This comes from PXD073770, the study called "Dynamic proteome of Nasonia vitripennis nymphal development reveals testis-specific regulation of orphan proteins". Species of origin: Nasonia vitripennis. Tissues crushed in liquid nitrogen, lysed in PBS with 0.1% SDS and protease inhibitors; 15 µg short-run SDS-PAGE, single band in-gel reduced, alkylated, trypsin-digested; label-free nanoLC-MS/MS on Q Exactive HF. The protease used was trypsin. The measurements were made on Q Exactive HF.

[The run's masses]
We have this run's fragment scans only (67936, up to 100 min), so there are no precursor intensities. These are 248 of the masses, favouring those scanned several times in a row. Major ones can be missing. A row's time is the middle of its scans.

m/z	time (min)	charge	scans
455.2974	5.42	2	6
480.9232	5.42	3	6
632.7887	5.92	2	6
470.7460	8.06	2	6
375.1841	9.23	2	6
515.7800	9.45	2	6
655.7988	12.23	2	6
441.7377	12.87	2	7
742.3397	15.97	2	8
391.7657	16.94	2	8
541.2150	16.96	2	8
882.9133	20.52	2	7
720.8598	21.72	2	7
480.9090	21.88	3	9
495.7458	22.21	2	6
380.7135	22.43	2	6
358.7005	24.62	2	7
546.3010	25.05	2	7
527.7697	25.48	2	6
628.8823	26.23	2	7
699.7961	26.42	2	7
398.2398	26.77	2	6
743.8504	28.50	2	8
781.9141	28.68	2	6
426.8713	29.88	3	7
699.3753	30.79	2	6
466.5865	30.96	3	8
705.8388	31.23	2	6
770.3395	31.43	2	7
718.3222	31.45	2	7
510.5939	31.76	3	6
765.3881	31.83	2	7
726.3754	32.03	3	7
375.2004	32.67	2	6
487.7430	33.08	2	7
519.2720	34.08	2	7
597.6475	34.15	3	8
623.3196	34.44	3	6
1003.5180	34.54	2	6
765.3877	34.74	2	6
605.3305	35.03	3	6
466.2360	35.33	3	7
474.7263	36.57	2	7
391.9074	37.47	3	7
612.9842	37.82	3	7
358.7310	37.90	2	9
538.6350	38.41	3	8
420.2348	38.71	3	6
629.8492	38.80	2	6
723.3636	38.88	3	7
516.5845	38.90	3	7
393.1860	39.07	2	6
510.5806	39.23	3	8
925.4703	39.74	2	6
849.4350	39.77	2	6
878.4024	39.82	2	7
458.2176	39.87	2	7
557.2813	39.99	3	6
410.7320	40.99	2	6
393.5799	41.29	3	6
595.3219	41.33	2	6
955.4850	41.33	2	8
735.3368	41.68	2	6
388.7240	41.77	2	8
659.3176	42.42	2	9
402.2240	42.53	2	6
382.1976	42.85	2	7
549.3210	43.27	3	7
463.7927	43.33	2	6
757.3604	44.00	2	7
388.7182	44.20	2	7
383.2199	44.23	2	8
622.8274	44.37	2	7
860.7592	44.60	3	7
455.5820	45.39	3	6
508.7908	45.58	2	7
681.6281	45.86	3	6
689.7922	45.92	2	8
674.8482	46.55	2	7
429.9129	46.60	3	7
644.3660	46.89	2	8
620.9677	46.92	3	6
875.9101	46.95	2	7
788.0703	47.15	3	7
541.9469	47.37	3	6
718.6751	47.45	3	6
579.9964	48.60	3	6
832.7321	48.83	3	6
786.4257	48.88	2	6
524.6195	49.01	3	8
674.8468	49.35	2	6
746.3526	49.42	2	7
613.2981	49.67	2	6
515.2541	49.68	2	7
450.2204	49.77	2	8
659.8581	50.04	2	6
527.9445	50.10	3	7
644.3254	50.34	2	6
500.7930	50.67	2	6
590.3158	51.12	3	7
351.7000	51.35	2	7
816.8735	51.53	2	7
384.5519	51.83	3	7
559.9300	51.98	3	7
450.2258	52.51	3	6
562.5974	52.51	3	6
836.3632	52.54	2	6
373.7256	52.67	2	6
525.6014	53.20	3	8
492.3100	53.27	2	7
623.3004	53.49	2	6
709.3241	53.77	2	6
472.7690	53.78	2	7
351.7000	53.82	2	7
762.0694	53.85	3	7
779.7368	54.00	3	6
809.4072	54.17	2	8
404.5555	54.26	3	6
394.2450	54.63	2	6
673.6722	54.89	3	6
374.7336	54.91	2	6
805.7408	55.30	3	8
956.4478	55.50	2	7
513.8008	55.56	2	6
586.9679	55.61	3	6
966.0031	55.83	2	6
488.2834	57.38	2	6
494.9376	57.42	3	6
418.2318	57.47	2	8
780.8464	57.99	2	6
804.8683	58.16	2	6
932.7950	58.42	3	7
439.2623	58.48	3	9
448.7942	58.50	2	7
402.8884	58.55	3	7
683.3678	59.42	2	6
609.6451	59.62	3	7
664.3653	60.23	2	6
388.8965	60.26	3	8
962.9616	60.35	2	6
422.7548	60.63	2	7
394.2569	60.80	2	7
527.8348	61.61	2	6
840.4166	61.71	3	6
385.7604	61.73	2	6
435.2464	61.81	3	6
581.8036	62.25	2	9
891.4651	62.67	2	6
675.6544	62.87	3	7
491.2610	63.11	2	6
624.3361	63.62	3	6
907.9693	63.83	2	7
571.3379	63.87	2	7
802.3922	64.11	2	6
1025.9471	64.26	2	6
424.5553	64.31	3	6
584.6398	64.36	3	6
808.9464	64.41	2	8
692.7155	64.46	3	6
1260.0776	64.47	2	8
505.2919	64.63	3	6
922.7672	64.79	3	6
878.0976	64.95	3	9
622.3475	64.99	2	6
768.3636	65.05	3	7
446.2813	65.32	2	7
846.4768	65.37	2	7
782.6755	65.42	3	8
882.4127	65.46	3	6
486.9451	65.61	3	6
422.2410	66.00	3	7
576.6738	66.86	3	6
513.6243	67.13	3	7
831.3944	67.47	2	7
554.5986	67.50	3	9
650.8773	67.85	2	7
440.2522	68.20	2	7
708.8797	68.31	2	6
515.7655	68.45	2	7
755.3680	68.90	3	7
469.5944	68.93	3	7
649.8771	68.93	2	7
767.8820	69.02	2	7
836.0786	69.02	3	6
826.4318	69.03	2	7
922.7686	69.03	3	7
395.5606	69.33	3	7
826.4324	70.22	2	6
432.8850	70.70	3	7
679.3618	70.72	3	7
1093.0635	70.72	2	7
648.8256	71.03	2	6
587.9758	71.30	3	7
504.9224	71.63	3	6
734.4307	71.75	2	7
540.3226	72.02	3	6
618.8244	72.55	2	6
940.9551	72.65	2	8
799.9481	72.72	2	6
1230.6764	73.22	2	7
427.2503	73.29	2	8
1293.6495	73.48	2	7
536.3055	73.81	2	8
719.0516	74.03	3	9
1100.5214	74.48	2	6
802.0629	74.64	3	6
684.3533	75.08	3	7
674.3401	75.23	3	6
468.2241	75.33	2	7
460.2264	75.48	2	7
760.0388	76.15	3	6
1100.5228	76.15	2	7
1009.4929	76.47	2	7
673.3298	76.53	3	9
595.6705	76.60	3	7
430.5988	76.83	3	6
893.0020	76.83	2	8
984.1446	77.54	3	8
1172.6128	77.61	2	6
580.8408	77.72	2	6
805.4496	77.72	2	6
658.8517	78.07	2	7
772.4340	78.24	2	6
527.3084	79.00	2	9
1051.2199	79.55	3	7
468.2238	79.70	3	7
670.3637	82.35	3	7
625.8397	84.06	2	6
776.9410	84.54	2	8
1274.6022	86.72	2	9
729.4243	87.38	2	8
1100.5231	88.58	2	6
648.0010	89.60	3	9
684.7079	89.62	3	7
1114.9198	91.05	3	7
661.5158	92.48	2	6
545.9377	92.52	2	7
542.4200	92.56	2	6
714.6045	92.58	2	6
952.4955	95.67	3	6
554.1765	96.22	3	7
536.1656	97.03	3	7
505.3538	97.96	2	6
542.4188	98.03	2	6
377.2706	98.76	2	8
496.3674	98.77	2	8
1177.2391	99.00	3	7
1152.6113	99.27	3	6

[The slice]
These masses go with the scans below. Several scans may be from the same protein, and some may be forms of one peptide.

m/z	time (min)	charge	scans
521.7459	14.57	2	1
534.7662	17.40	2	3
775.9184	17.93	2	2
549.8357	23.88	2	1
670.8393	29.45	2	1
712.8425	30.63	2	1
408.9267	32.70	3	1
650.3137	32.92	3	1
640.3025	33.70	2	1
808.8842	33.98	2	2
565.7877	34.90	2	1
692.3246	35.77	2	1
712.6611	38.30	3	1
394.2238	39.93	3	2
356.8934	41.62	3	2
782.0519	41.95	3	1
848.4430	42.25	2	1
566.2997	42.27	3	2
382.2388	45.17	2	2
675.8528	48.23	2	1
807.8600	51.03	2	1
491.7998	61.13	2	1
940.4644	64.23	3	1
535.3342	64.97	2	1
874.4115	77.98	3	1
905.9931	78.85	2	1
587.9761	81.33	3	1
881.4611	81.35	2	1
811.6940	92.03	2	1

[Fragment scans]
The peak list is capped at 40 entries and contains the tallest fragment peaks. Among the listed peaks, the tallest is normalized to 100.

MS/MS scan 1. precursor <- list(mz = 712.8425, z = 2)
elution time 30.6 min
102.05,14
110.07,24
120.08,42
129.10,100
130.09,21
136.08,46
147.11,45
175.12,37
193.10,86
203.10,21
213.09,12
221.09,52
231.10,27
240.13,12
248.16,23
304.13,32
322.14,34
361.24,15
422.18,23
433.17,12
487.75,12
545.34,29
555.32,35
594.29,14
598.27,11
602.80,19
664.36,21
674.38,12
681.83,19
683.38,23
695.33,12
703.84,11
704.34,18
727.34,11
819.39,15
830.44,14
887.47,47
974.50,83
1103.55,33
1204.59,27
Peak annotations:
y1: 147.11
y2: 248.16
y3: 361.24
y5: 555.32
y6: 683.38
y7: 830.44
y8: 887.47
y9: 974.50
y9++: 487.75
y10: 1103.55
y11: 1204.59
y11++: 602.80
b2: 221.09
b3: 322.14
y1-H2O: 129.10
y1-NH3: 130.09
y11-NH3++: 594.29
b3-H2O: 304.13
b4-H2O: 433.17
a2: 193.10
precursor-H2O++: 703.84
int(TE-CO): 203.10
int(TE-H2O): 213.09
int(TE): 231.10
imm. E: 102.05
imm. H: 110.07
imm. F: 120.08
imm. Y: 136.08
precursor-H2O++ iso1: 704.34
Interpretation: GYTESGFQGHLTK - 99%
Protein: Sushi, von Willebrand factor type A, EGF and pentraxin domain-containing protein 1 (A0A7M7T946)

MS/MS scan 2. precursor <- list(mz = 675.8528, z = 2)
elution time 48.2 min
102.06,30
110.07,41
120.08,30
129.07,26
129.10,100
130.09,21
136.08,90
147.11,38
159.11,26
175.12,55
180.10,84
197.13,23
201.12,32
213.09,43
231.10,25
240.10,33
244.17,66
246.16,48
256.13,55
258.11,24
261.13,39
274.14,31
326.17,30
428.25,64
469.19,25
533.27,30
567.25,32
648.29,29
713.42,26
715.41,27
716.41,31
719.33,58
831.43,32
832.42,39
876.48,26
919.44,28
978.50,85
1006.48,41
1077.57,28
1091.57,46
Peak annotations:
y1: 175.12
y6: 716.41
y7: 831.43
y8: 978.50
y9: 1077.57
b3: 274.14
b3-H2O: 256.13
imm. F: 120.08
Interpretation: SSVVFDQQVVSR - 90%
Protein: Wiskott-Aldrich syndrome protein family member (100123693, A0A7M7H7X2)
Probably mixed in: IM(+15.99)NTYSVVPSPK, 2+, precursor 676.35. Ions: y1 147.11, y2 244.17, b2 261.13, y4 428.25, y7 713.42, y8 876.48, y10 1091.57

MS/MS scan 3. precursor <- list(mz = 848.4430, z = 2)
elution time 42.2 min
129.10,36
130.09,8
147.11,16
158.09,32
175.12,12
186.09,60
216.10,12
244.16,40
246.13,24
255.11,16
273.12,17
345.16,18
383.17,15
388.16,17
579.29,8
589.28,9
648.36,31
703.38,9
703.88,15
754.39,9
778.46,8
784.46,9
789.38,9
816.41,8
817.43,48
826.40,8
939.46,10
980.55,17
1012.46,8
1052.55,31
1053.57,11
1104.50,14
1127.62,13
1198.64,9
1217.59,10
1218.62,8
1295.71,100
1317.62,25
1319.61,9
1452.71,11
Peak annotations:
y1: 147.11
y2: 244.16
y7: 778.46
y9: 980.55
y10: 1127.62
y11: 1198.64
y12: 1295.71
y12++: 648.36
b2: 186.09
b3: 273.12
b14: 1452.71
y1-H2O: 129.10
y1-NH3: 130.09
y13-H2O++: 703.38
y13-NH3++: 703.88
b3-H2O: 255.11
b4-H2O: 383.17
a2: 158.09
int(SQ): 216.10
Interpretation: NASQPAFTTHVQGLPK - 99%
Protein: Monocarboxylate transporter 3 (A0A7M7QC52)

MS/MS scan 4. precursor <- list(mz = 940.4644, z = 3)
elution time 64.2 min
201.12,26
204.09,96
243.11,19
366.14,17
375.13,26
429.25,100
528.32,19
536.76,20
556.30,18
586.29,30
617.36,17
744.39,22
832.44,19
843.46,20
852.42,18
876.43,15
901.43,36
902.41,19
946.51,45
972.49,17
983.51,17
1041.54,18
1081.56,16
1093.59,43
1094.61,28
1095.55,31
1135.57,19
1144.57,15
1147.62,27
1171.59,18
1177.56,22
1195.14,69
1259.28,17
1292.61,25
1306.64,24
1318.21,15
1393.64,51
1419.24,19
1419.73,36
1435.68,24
Peak annotations:
y4: 429.25
y5: 528.32
y7: 744.39
y8: 843.46
y9: 972.49
y10: 1135.57
y13: 1435.68
y21++: 1144.57
b7: 901.43
b9++: 536.76
b10: 1171.59
b10++: 586.29
Interpretation: C(+57.02)LKEEIQGNVLVNGEYEVSEVPGQK with an M+1 precursor - 45%; alternatively C(+57.02)LKEEIQGNVLVN(+0.98)GEYEVSEVPGQK - 45%
Protein: GOLD domain-containing protein (100114539, A0A7M7G7R2)

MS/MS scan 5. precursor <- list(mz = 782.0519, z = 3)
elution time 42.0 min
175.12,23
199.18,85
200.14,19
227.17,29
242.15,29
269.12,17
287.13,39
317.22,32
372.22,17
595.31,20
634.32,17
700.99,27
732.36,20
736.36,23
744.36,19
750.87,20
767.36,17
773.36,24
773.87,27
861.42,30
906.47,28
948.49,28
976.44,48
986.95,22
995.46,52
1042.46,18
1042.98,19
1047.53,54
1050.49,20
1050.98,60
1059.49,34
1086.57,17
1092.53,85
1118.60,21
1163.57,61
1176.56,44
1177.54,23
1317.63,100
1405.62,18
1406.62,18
Peak annotations:
y3: 317.22
y5: 595.31
y6: 732.36
y7: 861.42
y8: 976.44
y10: 1176.56
y12: 1405.62
y13++: 767.36
y17++: 995.46
y18++: 1059.49
y19+++: 744.36
b2: 227.17
b18++: 1042.98
y17-NH3++: 986.95
y18-H2O++: 1050.49
y18-NH3++: 1050.98
a2: 199.18
int(LQ): 242.15
y12 iso1: 1406.62
Interpretation: ILQNDNIKDNSIDEHYDGIK - 99%
Protein: Ras-related protein Rab (A0A7M7Q9T5)
Probably mixed in: ATNLAGEAVNTC(+57.02)TIK, 2+, precursor 781.90. Ions: b3 287.13, y6 736.36, y8 906.47, y10 1092.53, y11 1163.57

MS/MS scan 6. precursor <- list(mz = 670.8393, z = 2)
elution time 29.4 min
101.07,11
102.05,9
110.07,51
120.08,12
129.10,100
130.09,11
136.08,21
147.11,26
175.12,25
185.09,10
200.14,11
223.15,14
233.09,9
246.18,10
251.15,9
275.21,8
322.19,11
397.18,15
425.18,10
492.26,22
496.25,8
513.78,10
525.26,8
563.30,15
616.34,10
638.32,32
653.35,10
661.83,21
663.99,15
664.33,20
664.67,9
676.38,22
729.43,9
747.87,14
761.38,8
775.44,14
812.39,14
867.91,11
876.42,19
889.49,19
Peak annotations:
y1: 175.12
y4: 492.26
y5: 563.30
y6: 676.38
y7: 775.44
y8: 889.49
y9++: 513.78
a1: 102.05
precursor-H2O++: 661.83
imm. H: 110.07
imm. Y: 136.08
Interpretation: EANHNVLAPYGR - 99%
Protein: Cytoplasmic FMR1-interacting protein (A0A7M7T8U5)

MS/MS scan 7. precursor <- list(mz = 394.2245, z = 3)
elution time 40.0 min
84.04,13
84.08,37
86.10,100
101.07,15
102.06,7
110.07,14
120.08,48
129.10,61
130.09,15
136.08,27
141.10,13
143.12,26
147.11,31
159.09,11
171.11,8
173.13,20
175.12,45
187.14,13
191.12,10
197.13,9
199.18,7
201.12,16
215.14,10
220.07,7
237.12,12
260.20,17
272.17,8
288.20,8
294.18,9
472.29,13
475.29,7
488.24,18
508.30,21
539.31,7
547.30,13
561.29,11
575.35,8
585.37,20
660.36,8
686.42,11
Peak annotations:
y1: 175.12
y4: 508.30
b2: 171.11
a2: 143.12
imm. Q-NH3: 84.04
imm. L/I: 86.10
imm. Q: 101.07
imm. H: 110.07
imm. F: 120.08
Interpretation: GLQFVQPVHR - 55%
Protein: Cytoplasmic FMR1-interacting protein (A0A7M7T8U5), if the peptide is right

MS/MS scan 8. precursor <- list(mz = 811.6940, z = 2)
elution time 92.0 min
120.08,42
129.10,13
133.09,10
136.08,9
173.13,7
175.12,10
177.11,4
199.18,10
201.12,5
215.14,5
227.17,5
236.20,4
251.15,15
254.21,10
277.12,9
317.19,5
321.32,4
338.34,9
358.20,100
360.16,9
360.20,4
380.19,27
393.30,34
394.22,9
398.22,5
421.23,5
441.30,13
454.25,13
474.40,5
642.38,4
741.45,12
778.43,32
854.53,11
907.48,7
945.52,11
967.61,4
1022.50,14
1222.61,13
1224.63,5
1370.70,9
Peak annotations: none made
Interpretation: not identified

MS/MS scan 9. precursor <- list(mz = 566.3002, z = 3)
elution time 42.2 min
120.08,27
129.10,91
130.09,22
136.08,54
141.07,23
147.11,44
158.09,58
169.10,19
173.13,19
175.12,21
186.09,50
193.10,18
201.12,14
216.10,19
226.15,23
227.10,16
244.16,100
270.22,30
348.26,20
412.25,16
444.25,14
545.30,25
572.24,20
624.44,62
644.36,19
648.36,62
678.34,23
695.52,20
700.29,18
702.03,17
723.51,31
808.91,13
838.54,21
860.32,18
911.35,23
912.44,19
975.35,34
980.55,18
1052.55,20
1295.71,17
Peak annotations:
y1: 147.11
y2: 244.16
y9: 980.55
y12: 1295.71
y12++: 648.36
b2: 186.09
y1-H2O: 129.10
y1-NH3: 130.09
y2-H2O: 226.15
a2: 158.09
imm. F: 120.08
Interpretation: NASQPAFTTHVQGLPK with an M+1 precursor - 90%
Protein: Monocarboxylate transporter 3 (A0A7M7QC52)

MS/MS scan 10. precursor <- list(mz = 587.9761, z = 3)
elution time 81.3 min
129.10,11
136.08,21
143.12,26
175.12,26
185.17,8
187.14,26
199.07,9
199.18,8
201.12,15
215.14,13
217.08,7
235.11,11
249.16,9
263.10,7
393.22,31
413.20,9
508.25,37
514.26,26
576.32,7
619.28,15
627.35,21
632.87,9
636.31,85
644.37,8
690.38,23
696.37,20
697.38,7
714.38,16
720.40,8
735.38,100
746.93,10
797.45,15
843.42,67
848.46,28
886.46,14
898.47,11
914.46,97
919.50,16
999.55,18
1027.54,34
Peak annotations:
y1: 175.12
y3: 393.22
y4: 508.25
y5: 636.31
y6: 735.38
y7: 848.46
y8: 919.50
b4: 514.26
b5: 627.35
b6: 714.38
b7: 843.42
b8: 914.46
b9: 1027.54
y5-NH3: 619.28
b6-H2O: 696.37
b7-H2O++: 413.20
a8: 886.46
a9: 999.55
int(SE-H2O): 199.07
int(LS): 201.12
int(SE): 217.08
int(DF-CO): 235.11
int(DF): 263.10
Interpretation: RLEDLSEAIVQDFAR - 99%
Protein: GOLD domain-containing protein (100114539, A0A7M7G7R2)

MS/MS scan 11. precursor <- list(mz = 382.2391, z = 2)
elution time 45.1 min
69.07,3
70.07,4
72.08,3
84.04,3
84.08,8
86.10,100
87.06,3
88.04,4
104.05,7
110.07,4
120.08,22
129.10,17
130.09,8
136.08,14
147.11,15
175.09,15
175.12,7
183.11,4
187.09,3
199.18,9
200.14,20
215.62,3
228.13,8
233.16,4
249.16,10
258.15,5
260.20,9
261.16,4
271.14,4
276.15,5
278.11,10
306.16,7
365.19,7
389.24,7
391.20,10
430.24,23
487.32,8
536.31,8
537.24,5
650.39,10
Peak annotations: none made
Interpretation: no peptide assigned

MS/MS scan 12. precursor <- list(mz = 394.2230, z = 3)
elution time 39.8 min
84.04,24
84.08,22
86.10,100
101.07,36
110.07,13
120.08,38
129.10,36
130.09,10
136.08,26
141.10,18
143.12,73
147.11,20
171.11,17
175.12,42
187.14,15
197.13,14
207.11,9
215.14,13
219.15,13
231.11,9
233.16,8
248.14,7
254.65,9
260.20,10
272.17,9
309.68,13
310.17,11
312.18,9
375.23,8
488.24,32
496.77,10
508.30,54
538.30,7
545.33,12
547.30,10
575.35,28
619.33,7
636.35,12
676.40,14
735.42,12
Peak annotations:
y1: 175.12
y2: 312.18
y4: 508.30
y4++: 254.65
y5: 636.35
y6: 735.42
b2: 171.11
y5-NH3: 619.33
y5-NH3++: 310.17
a2: 143.12
int(PV): 197.13
imm. Q-NH3: 84.04
imm. L/I: 86.10
imm. Q: 101.07
imm. H: 110.07
imm. F: 120.08
Interpretation: GLQFVQPVHR - 99%
Protein: Cytoplasmic FMR1-interacting protein (A0A7M7T8U5)

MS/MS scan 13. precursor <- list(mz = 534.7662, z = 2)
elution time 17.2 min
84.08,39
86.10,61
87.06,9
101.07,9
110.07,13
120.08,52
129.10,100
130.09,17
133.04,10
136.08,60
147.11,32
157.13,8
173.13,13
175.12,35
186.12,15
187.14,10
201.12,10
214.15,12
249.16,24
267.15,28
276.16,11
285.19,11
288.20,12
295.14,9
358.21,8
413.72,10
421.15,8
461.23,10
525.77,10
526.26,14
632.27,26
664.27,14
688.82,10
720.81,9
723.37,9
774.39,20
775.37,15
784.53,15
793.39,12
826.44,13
Peak annotations:
y1: 147.11
y3: 358.21
y6: 774.39
y7++: 461.23
b2: 295.14
y1-H2O: 129.10
y1-NH3: 130.09
a2: 267.15
precursor-H2O++: 525.77
precursor-NH3++: 526.26
imm. K-NH3: 84.08
imm. N: 87.06
imm. Q: 101.07
imm. F: 120.08
imm. C(cam): 133.04
Interpretation: FFC(+57.02)QKPNK - 50%
Protein: Reticulon-like protein (A0A7M7T9Y5), if the peptide is right

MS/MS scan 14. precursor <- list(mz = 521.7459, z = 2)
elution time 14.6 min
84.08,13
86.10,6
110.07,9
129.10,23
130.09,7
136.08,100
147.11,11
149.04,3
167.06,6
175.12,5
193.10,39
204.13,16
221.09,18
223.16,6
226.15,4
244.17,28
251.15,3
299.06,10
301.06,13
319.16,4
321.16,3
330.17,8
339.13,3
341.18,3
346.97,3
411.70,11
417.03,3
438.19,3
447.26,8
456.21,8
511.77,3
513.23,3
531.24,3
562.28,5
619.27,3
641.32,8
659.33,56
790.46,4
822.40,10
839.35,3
Peak annotations:
y1: 147.11
y2: 204.13
y3: 319.16
y4: 447.26
y5: 562.28
y6: 659.33
y6++: 330.17
y7: 822.40
y7++: 411.70
b2: 221.09
b7: 839.35
y1-H2O: 129.10
y1-NH3: 130.09
y6-H2O: 641.32
y6-H2O++: 321.16
a2: 193.10
precursor-NH3++: 513.23
int(PDK): 341.18
int(PDKD): 456.21
imm. K-NH3: 84.08
imm. Y: 136.08
Interpretation: GYYPDKDGK - 99%
Protein: Synaptogyrin (A0A7M7LME0)

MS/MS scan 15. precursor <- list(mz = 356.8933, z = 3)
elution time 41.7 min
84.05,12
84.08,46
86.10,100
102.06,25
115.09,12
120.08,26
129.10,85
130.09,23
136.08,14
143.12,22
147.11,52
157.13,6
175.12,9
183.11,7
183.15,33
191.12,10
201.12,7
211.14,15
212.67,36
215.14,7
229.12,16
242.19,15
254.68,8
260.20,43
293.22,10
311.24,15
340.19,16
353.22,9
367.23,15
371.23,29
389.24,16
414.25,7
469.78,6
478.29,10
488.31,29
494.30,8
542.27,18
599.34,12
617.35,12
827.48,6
Peak annotations:
y1: 147.11
y2: 260.20
y3: 389.24
y4: 488.31
y5: 617.35
y7: 827.48
y7++: 414.25
y8++: 478.29
b2: 242.19
y1-H2O: 129.10
y1-NH3: 130.09
y3-H2O: 371.23
y5-H2O: 599.34
y8-NH3++: 469.78
a3: 311.24
int(PI-CO): 183.15
int(EV-CO): 201.12
int(PI): 211.14
int(EV): 229.12
int(PIE): 340.19
imm. E-H2O: 84.05
imm. K-NH3: 84.08
imm. L/I: 86.10
imm. E: 102.06
Interpretation: LKPIEVELK - 99%
Protein: GOLD domain-containing protein (100114539, A0A7M7G7R2)

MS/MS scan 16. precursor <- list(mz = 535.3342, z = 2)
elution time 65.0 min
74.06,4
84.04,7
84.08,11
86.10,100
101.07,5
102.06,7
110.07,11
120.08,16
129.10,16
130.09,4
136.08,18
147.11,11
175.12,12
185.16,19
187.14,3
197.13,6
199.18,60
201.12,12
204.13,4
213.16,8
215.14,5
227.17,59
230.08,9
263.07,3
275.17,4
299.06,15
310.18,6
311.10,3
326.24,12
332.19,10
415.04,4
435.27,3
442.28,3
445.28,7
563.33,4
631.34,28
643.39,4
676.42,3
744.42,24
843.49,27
Peak annotations:
y1: 147.11
y2: 204.13
y3: 275.17
y4: 332.19
y5: 445.28
y7: 631.34
y8: 744.42
y9: 843.49
b2: 227.17
b3: 326.24
y1-H2O: 129.10
y1-NH3: 130.09
a2: 199.18
int(LV-CO): 185.16
int(LV): 213.16
imm. E-H2O: 84.04
imm. K-NH3: 84.08
imm. L/I: 86.10
imm. E: 102.06
Interpretation: ILVIGELGAGK - 99%
Protein: Ras-related protein Rab (A0A7M7Q9T5)

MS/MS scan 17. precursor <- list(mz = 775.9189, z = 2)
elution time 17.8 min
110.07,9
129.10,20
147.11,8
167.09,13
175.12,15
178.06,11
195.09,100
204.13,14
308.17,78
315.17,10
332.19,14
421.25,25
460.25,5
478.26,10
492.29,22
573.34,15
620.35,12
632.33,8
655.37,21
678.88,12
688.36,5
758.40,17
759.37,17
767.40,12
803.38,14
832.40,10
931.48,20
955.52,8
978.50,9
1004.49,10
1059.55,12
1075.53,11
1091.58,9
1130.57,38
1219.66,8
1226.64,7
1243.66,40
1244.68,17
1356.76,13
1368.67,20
Peak annotations:
y1: 147.11
y2: 204.13
y3: 332.19
y4: 460.25
y5: 573.34
y6: 688.36
y7: 803.38
y8: 931.48
y9: 1059.55
y10: 1130.57
y11: 1243.66
y12: 1356.76
y12++: 678.88
b2: 195.09
b3: 308.17
b4: 421.25
b5: 492.29
b6: 620.35
b9: 978.50
b10: 1091.58
b11: 1219.66
y1-H2O: 129.10
y3-NH3: 315.17
y11-NH3: 1226.64
a2: 167.09
precursor-NH3++: 767.40
imm. H: 110.07
Interpretation: GHILAQKDDIQQGK - 99%
Protein: GOLD domain-containing protein (100114539, A0A7M7G7R2)

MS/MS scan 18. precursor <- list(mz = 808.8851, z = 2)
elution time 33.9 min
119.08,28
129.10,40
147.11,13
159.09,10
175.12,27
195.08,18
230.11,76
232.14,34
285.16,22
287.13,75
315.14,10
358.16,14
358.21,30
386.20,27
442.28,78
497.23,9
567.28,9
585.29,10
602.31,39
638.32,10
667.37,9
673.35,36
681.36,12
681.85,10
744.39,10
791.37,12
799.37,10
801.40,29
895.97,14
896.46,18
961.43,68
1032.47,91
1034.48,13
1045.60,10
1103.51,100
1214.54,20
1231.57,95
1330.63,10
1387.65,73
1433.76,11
Peak annotations:
y1: 175.12
y2: 232.14
y4: 442.28
y5: 602.31
y6: 673.35
y7: 801.40
y8: 961.43
y9: 1032.47
y10: 1103.51
y11: 1231.57
y12: 1330.63
y13: 1387.65
b2: 230.11
b3: 287.13
b4: 386.20
b6: 585.29
y11-NH3: 1214.54
b5-NH3: 497.23
b6-H2O: 567.28
int(QGV): 285.16
Interpretation: TQGVQAAC(+57.02)QAC(+57.02)PLGR - 99%
Protein: Sushi, von Willebrand factor type A, EGF and pentraxin domain-containing protein 1 (A0A7M7T946)

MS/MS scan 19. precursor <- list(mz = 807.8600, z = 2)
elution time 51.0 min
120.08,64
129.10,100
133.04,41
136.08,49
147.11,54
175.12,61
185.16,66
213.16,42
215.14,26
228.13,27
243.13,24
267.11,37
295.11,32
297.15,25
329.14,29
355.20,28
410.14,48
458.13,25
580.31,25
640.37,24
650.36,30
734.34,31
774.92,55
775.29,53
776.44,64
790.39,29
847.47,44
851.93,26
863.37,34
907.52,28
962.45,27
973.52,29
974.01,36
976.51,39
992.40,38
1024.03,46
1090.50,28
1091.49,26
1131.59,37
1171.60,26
Peak annotations:
y1: 147.11
y5: 580.31
y8: 847.47
y9: 976.51
y1-H2O: 129.10
y13-H2O++: 734.34
b4-H2O: 458.13
imm. F: 120.08
imm. C(cam): 133.04
imm. Y: 136.08
Interpretation: EEC(+57.02)GYEAPVSAFQK - 90%
Protein: Uridine diphosphate glucose pyrophosphatase NUDT14 (100117070, A0A7M7GBY6)

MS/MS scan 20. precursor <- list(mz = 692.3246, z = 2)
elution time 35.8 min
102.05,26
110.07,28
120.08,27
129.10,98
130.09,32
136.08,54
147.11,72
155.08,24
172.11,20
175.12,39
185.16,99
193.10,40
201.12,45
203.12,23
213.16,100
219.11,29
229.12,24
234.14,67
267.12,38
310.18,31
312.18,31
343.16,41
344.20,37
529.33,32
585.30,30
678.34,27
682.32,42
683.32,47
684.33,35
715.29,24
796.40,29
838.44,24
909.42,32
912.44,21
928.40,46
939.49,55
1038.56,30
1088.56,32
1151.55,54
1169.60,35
Peak annotations:
y1: 175.12
y2: 312.18
y5: 715.29
y7: 928.40
b2: 229.12
b3: 343.16
a2: 201.12
precursor-H2O++: 683.32
imm. H: 110.07
Interpretation: DLNINVQC(+57.02)DHR - 99%
Protein: Sushi, von Willebrand factor type A, EGF and pentraxin domain-containing protein 1 (A0A7M7T946)
Probably mixed in: VIMVTGDHPITAK, 2+, precursor 691.38. Ions: y1 147.11, b2 213.16, b3 344.20, y5 529.33, y8 838.44, y9 939.49, y10 1038.56, y11 1169.60

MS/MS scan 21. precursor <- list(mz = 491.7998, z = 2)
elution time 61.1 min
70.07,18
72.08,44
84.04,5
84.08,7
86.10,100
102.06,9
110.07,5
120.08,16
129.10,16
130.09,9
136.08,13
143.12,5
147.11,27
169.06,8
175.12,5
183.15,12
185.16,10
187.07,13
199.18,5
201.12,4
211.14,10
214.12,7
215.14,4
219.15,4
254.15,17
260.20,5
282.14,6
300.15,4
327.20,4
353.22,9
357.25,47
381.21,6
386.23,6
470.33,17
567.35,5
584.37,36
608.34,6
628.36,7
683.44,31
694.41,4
Peak annotations:
y1: 147.11
y2: 260.20
y3: 357.25
y4: 470.33
y5: 584.37
y6: 683.44
b2: 187.07
b3: 300.15
y1-H2O: 129.10
y1-NH3: 130.09
y5-NH3: 567.35
b2-H2O: 169.06
b3-H2O: 282.14
b4-H2O: 381.21
b6-H2O: 608.34
a1: 102.06
int(LP-CO): 183.15
int(LP): 211.14
int(VN): 214.12
int(IVN): 327.20
imm. P: 70.07
imm. V: 72.08
imm. E-H2O: 84.04
imm. K-NH3: 84.08
imm. L/I: 86.10
Interpretation: EGIVNLPIK - 99%
Protein: Ras-related protein Rab (A0A7M7Q9T5)

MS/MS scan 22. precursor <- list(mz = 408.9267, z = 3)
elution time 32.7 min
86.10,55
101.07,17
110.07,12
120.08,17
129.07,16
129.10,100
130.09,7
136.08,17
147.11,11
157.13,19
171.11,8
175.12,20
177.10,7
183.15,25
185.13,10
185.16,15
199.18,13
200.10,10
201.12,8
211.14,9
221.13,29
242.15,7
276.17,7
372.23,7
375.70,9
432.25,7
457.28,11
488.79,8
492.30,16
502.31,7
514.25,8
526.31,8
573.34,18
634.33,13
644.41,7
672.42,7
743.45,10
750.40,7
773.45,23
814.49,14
Against scan 15, the neutral mass is about 156.10 Da heavier. Shifted by that mass, divided by the ion's charge: that scan's y4 to 644.41 (y5 here), y5 to 773.45 (y6 here), y7++ to 492.30 (y8++ here).
Peak annotations:
y1: 175.12
y5: 644.41
y6: 773.45
y8++: 492.30
imm. L/I: 86.10
Interpretation: LKPIEVELKR - 90%
Protein: GOLD domain-containing protein (100114539, A0A7M7G7R2)
Probably mixed in: GAALVAAVAAQKR, 3+, precursor 409.25. Ions: b2 129.07, b3 200.10, y4 502.31, y5 573.34, y7 743.45, y8 814.49

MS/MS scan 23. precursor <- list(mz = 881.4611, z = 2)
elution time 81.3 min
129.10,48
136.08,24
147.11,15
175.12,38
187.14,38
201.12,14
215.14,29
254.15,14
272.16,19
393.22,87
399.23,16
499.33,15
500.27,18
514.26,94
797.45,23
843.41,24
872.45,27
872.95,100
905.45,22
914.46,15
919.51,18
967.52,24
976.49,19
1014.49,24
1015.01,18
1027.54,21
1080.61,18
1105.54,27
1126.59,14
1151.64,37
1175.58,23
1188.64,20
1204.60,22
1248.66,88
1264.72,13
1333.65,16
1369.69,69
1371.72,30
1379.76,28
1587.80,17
Same neutral mass as scan 10, at another charge and at about the same time. The peaks in common include that scan's b4, b7, b8, b9, y1, y3 and y8.
Peak annotations:
y1: 175.12
y3: 393.22
y8: 919.51
y11: 1248.66
b3: 399.23
b4: 514.26
b7: 843.41
b8: 914.46
b9: 1027.54
b12: 1369.69
b14: 1587.80
precursor-H2O++: 872.45
precursor-NH3++: 872.95
int(LS): 201.12
Interpretation: RLEDLSEAIVQDFAR - 99%
Protein: GOLD domain-containing protein (100114539, A0A7M7G7R2)

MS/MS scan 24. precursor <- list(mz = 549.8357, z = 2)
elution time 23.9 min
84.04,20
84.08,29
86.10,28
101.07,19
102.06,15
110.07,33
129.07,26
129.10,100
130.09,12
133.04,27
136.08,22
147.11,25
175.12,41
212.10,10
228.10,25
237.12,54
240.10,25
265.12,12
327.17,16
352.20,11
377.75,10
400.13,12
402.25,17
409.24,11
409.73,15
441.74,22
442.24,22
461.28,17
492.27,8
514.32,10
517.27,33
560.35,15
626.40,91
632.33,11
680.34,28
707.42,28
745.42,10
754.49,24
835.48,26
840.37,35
Peak annotations:
y1: 175.12
y5: 626.40
y6: 754.49
y6++: 377.75
y9++: 514.32
b3-H2O: 228.10
b4-H2O: 327.17
imm. Q-NH3: 84.04
imm. K-NH3: 84.08
imm. L/I: 86.10
imm. Q: 101.07
Interpretation: ASSVKPLLQR - 90%
Protein: Monocarboxylate transporter 3 (A0A7M7QC52)
Probably mixed in: TYQFVGTKR, 2+, precursor 550.30. Ions: b2 265.12, y4 461.28, y5 560.35, y6 707.42, y7 835.48

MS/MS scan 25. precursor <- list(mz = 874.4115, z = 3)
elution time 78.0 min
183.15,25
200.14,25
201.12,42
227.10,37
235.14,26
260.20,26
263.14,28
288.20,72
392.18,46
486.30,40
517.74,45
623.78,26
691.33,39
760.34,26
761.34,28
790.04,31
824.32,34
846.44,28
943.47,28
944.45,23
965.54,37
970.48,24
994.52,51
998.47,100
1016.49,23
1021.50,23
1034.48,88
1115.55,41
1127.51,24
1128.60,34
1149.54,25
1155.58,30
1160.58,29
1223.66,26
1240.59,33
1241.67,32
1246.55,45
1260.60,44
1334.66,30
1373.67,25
Peak annotations:
y8: 998.47
y9: 1127.51
y10: 1240.59
b8: 1016.49
b9: 1115.55
b11++: 691.33
a2: 200.14
Interpretation: NIDHEFFLVHELEPNTSYNFR - 85%
Protein: Obscurin (A0A7M7QAM3)

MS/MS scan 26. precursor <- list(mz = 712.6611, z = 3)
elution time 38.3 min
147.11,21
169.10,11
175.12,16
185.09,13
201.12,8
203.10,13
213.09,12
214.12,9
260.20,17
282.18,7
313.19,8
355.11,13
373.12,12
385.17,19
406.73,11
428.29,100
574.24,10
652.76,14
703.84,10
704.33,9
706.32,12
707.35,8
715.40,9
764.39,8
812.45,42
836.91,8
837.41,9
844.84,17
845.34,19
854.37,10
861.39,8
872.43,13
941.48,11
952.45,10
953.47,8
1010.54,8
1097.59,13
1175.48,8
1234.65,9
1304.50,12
Peak annotations:
y1: 147.11
y2: 260.20
y4: 428.29
y7: 715.40
y8: 812.45
y8++: 406.73
y9: 941.48
y11: 1097.59
y12: 1234.65
y15++: 836.91
y16++: 872.43
y17++: 952.45
b2-H2O: 213.09
b3-H2O: 373.12
b10-H2O: 1175.48
b11-H2O: 1304.50
b11-H2O++: 652.76
b15-H2O++: 844.84
a2: 203.10
precursor-NH3+++: 706.32
int(PA): 169.10
int(PAL): 282.18
int(PTAD): 385.17
y15++ iso1: 837.41
b15-H2O++ iso1: 845.34
Interpretation: ETC(+57.02)ADWHHGVEPTADPALK with an M+2 precursor - 99%
Protein: Cytoplasmic FMR1-interacting protein (A0A7M7T8U5)

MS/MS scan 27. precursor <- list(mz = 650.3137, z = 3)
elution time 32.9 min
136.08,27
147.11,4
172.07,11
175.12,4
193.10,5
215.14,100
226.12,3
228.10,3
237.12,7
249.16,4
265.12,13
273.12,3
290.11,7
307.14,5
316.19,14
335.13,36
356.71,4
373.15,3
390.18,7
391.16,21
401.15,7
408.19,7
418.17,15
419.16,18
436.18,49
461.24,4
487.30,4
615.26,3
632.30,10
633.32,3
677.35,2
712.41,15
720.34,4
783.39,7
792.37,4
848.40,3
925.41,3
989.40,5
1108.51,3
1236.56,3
Peak annotations:
y1: 147.11
y11++: 677.35
y13++: 783.39
a2: 193.10
imm. Y: 136.08
Interpretation: GYYPDKDGKEIC(+57.02)VYNK - 60%
Protein: Synaptogyrin (A0A7M7LME0), if the peptide is right

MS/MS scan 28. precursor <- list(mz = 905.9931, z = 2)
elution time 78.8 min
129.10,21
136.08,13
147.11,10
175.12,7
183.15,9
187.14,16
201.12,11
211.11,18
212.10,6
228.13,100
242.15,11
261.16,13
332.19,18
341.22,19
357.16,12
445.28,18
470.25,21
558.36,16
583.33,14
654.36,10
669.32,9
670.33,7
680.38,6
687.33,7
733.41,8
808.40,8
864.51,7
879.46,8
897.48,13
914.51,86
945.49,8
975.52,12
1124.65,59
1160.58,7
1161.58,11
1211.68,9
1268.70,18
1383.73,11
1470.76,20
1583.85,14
Peak annotations:
y1: 147.11
y2: 261.16
y3: 332.19
y4: 445.28
y5: 558.36
y8: 914.51
y10: 1124.65
y11: 1211.68
y12: 1268.70
y13: 1383.73
y14: 1470.76
y15: 1583.85
b2: 228.13
b3: 341.22
b7: 687.33
y1-H2O: 129.10
b2-NH3: 211.11
b7-H2O: 669.32
b9-H2O: 879.46
int(LS): 201.12
int(QL): 242.15
int(PC(+57.02)V): 357.16
int(PC(+57.02)VLL): 583.33
int(PC(+57.02)VLLA): 654.36
int(PIPC(+57.02)VL): 680.38
Interpretation: VQLSDGSPIPC(+57.02)VLLANK - 99%
Protein: Ras-related protein Rab (A0A7M7Q9T5)

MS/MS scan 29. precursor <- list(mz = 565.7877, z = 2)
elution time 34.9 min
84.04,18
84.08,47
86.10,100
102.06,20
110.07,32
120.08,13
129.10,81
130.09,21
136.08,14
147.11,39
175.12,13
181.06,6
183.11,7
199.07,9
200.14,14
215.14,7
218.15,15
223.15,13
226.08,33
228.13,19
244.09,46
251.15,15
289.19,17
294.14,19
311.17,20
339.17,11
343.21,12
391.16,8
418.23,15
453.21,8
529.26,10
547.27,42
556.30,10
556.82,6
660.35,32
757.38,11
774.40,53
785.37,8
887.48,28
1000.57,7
Peak annotations:
y1: 147.11
y2: 218.15
y3: 289.19
y4: 418.23
y5: 547.27
y6: 660.35
y7: 774.40
y8: 887.48
b2: 244.09
y1-H2O: 129.10
y1-NH3: 130.09
y2-H2O: 200.14
y5-H2O: 529.26
y7-NH3: 757.38
b2-H2O: 226.08
b3-H2O: 339.17
b4-H2O: 453.21
a1: 102.06
int(NI): 228.13
imm. E-H2O: 84.04
imm. K-NH3: 84.08
imm. L/I: 86.10
Interpretation: ENINIEEAAK - 99%
Protein: Ras-related protein Rab (A0A7M7Q9T5)

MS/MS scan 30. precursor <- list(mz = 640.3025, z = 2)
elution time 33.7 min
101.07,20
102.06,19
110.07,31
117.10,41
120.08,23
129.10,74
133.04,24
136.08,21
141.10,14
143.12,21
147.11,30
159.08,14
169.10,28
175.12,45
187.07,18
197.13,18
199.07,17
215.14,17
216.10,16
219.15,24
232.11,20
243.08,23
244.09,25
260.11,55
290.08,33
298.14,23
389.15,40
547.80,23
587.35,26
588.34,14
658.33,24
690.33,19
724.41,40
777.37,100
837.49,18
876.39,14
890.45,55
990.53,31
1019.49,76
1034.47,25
Peak annotations:
y1: 175.12
y6: 690.33
y7: 777.37
y8: 890.45
y9: 1019.49
b2: 260.11
b3: 389.15
a2: 232.11
imm. E: 102.06
imm. C(cam): 133.04
Interpretation: VC(+57.02)EISC(+57.02)NAGLR with an M+1 precursor - 99%
Protein: Sushi, von Willebrand factor type A, EGF and pentraxin domain-containing protein 1 (A0A7M7T946)

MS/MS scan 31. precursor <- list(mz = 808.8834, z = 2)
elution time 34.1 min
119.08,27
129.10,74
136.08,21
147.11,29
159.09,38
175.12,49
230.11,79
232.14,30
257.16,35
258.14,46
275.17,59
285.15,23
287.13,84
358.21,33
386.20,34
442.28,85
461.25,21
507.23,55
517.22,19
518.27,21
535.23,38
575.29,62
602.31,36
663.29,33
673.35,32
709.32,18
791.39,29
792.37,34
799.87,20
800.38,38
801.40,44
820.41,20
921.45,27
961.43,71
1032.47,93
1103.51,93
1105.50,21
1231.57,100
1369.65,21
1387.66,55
Same precursor as scan 18 and at about the same time. The peaks in common include scan 18's y5, y6, y7, y8, y9, y10, y11 and y13.
Peak annotations:
y1: 175.12
y2: 232.14
y4: 442.28
y5: 602.31
y6: 673.35
y7: 801.40
y8: 961.43
y9: 1032.47
y10: 1103.51
y11: 1231.57
y13: 1387.66
b2: 230.11
b3: 287.13
b4: 386.20
a4: 358.21
precursor-H2O++: 799.87
int(QGV): 285.15
Interpretation: TQGVQAAC(+57.02)QAC(+57.02)PLGR - 99%
Protein: Sushi, von Willebrand factor type A, EGF and pentraxin domain-containing protein 1 (A0A7M7T946)

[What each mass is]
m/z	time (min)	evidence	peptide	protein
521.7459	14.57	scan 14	GYYPDKDGK	Synaptogyrin (A0A7M7LME0)
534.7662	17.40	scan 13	FFC(+57.02)QKPNK (uncertain)	Reticulon-like protein (A0A7M7T9Y5), if the peptide is right
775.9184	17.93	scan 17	GHILAQKDDIQQGK	GOLD domain-containing protein (A0A7M7G7R2)
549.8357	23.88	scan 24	ASSVKPLLQR	Monocarboxylate transporter 3 (A0A7M7QC52)
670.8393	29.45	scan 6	EANHNVLAPYGR	Cytoplasmic FMR1-interacting protein (A0A7M7T8U5)
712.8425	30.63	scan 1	GYTESGFQGHLTK	Sushi, von Willebrand factor type A, EGF and pentraxin domain-containing protein 1 (A0A7M7T946)
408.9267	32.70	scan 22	LKPIEVELKR	GOLD domain-containing protein (A0A7M7G7R2)
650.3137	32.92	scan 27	GYYPDKDGKEIC(+57.02)VYNK (uncertain)	Synaptogyrin (A0A7M7LME0), if the peptide is right
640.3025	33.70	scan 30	VC(+57.02)EISC(+57.02)NAGLR with an M+1 precursor	Sushi, von Willebrand factor type A, EGF and pentraxin domain-containing protein 1 (A0A7M7T946)
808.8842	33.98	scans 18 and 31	TQGVQAAC(+57.02)QAC(+57.02)PLGR	Sushi, von Willebrand factor type A, EGF and pentraxin domain-containing protein 1 (A0A7M7T946)
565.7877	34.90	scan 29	ENINIEEAAK	Ras-related protein Rab (A0A7M7Q9T5)
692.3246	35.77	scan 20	DLNINVQC(+57.02)DHR	Sushi, von Willebrand factor type A, EGF and pentraxin domain-containing protein 1 (A0A7M7T946)
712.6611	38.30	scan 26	ETC(+57.02)ADWHHGVEPTADPALK with an M+2 precursor	Cytoplasmic FMR1-interacting protein (A0A7M7T8U5)
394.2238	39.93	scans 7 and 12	GLQFVQPVHR	Cytoplasmic FMR1-interacting protein (A0A7M7T8U5)
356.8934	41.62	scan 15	LKPIEVELK	GOLD domain-containing protein (A0A7M7G7R2)
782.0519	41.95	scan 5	ILQNDNIKDNSIDEHYDGIK	Ras-related protein Rab (A0A7M7Q9T5)
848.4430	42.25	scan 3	NASQPAFTTHVQGLPK	Monocarboxylate transporter 3 (A0A7M7QC52)
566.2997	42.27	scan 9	NASQPAFTTHVQGLPK with an M+1 precursor	Monocarboxylate transporter 3 (A0A7M7QC52)
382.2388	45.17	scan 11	no label	-
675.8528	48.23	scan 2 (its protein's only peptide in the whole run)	SSVVFDQQVVSR	Wiskott-Aldrich syndrome protein family member (A0A7M7H7X2) (rests on one peptide)
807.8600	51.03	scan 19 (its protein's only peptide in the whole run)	EEC(+57.02)GYEAPVSAFQK	Uridine diphosphate glucose pyrophosphatase NUDT14 (A0A7M7GBY6) (rests on one peptide)
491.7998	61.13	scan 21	EGIVNLPIK	Ras-related protein Rab (A0A7M7Q9T5)
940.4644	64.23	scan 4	C(+57.02)LKEEIQGNVLVNGEYEVSEVPGQK with an M+1 precursor (uncertain)	GOLD domain-containing protein (A0A7M7G7R2)
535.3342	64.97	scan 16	ILVIGELGAGK	Ras-related protein Rab (A0A7M7Q9T5)
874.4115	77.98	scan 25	NIDHEFFLVHELEPNTSYNFR	Obscurin (A0A7M7QAM3)
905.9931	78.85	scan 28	VQLSDGSPIPC(+57.02)VLLANK	Ras-related protein Rab (A0A7M7Q9T5)
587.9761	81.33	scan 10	RLEDLSEAIVQDFAR	GOLD domain-containing protein (A0A7M7G7R2)
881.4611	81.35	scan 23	RLEDLSEAIVQDFAR	GOLD domain-containing protein (A0A7M7G7R2)
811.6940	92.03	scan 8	no label	-

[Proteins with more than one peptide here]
- Scans 1, 18, 20, 30 and 31: 4 peptides of Sushi, von Willebrand factor type A, EGF and pentraxin domain-containing protein 1 (A0A7M7T946). These scans cover residues 2706-2718, 2899-2909, 3001-3011 and 3258-3272 of its 3567 residues.
- Scans 3, 9 and 24: 2 peptides of Monocarboxylate transporter 3 (A0A7M7QC52). These scans cover residues 265-274 and 411-426 of its 832 residues.
- Scans 4, 10, 15, 17, 22 and 23: 5 peptides of GOLD domain-containing protein (100114539, A0A7M7G7R2). These scans cover residues 31-55, 65-78 and 133-156 of its 208 residues.
- Scans 5, 16, 21, 28 and 29: 5 peptides of Ras-related protein Rab (A0A7M7Q9T5). These scans cover residues 31-41, 131-147, 153-161, 181-190 and 196-215 of its 231 residues.
- Scans 6, 12 and 26: 3 peptides of Cytoplasmic FMR1-interacting protein (A0A7M7T8U5). These scans cover residues 513-531, 848-859 and 890-899 of its 1291 residues. Scan 7 may belong here too.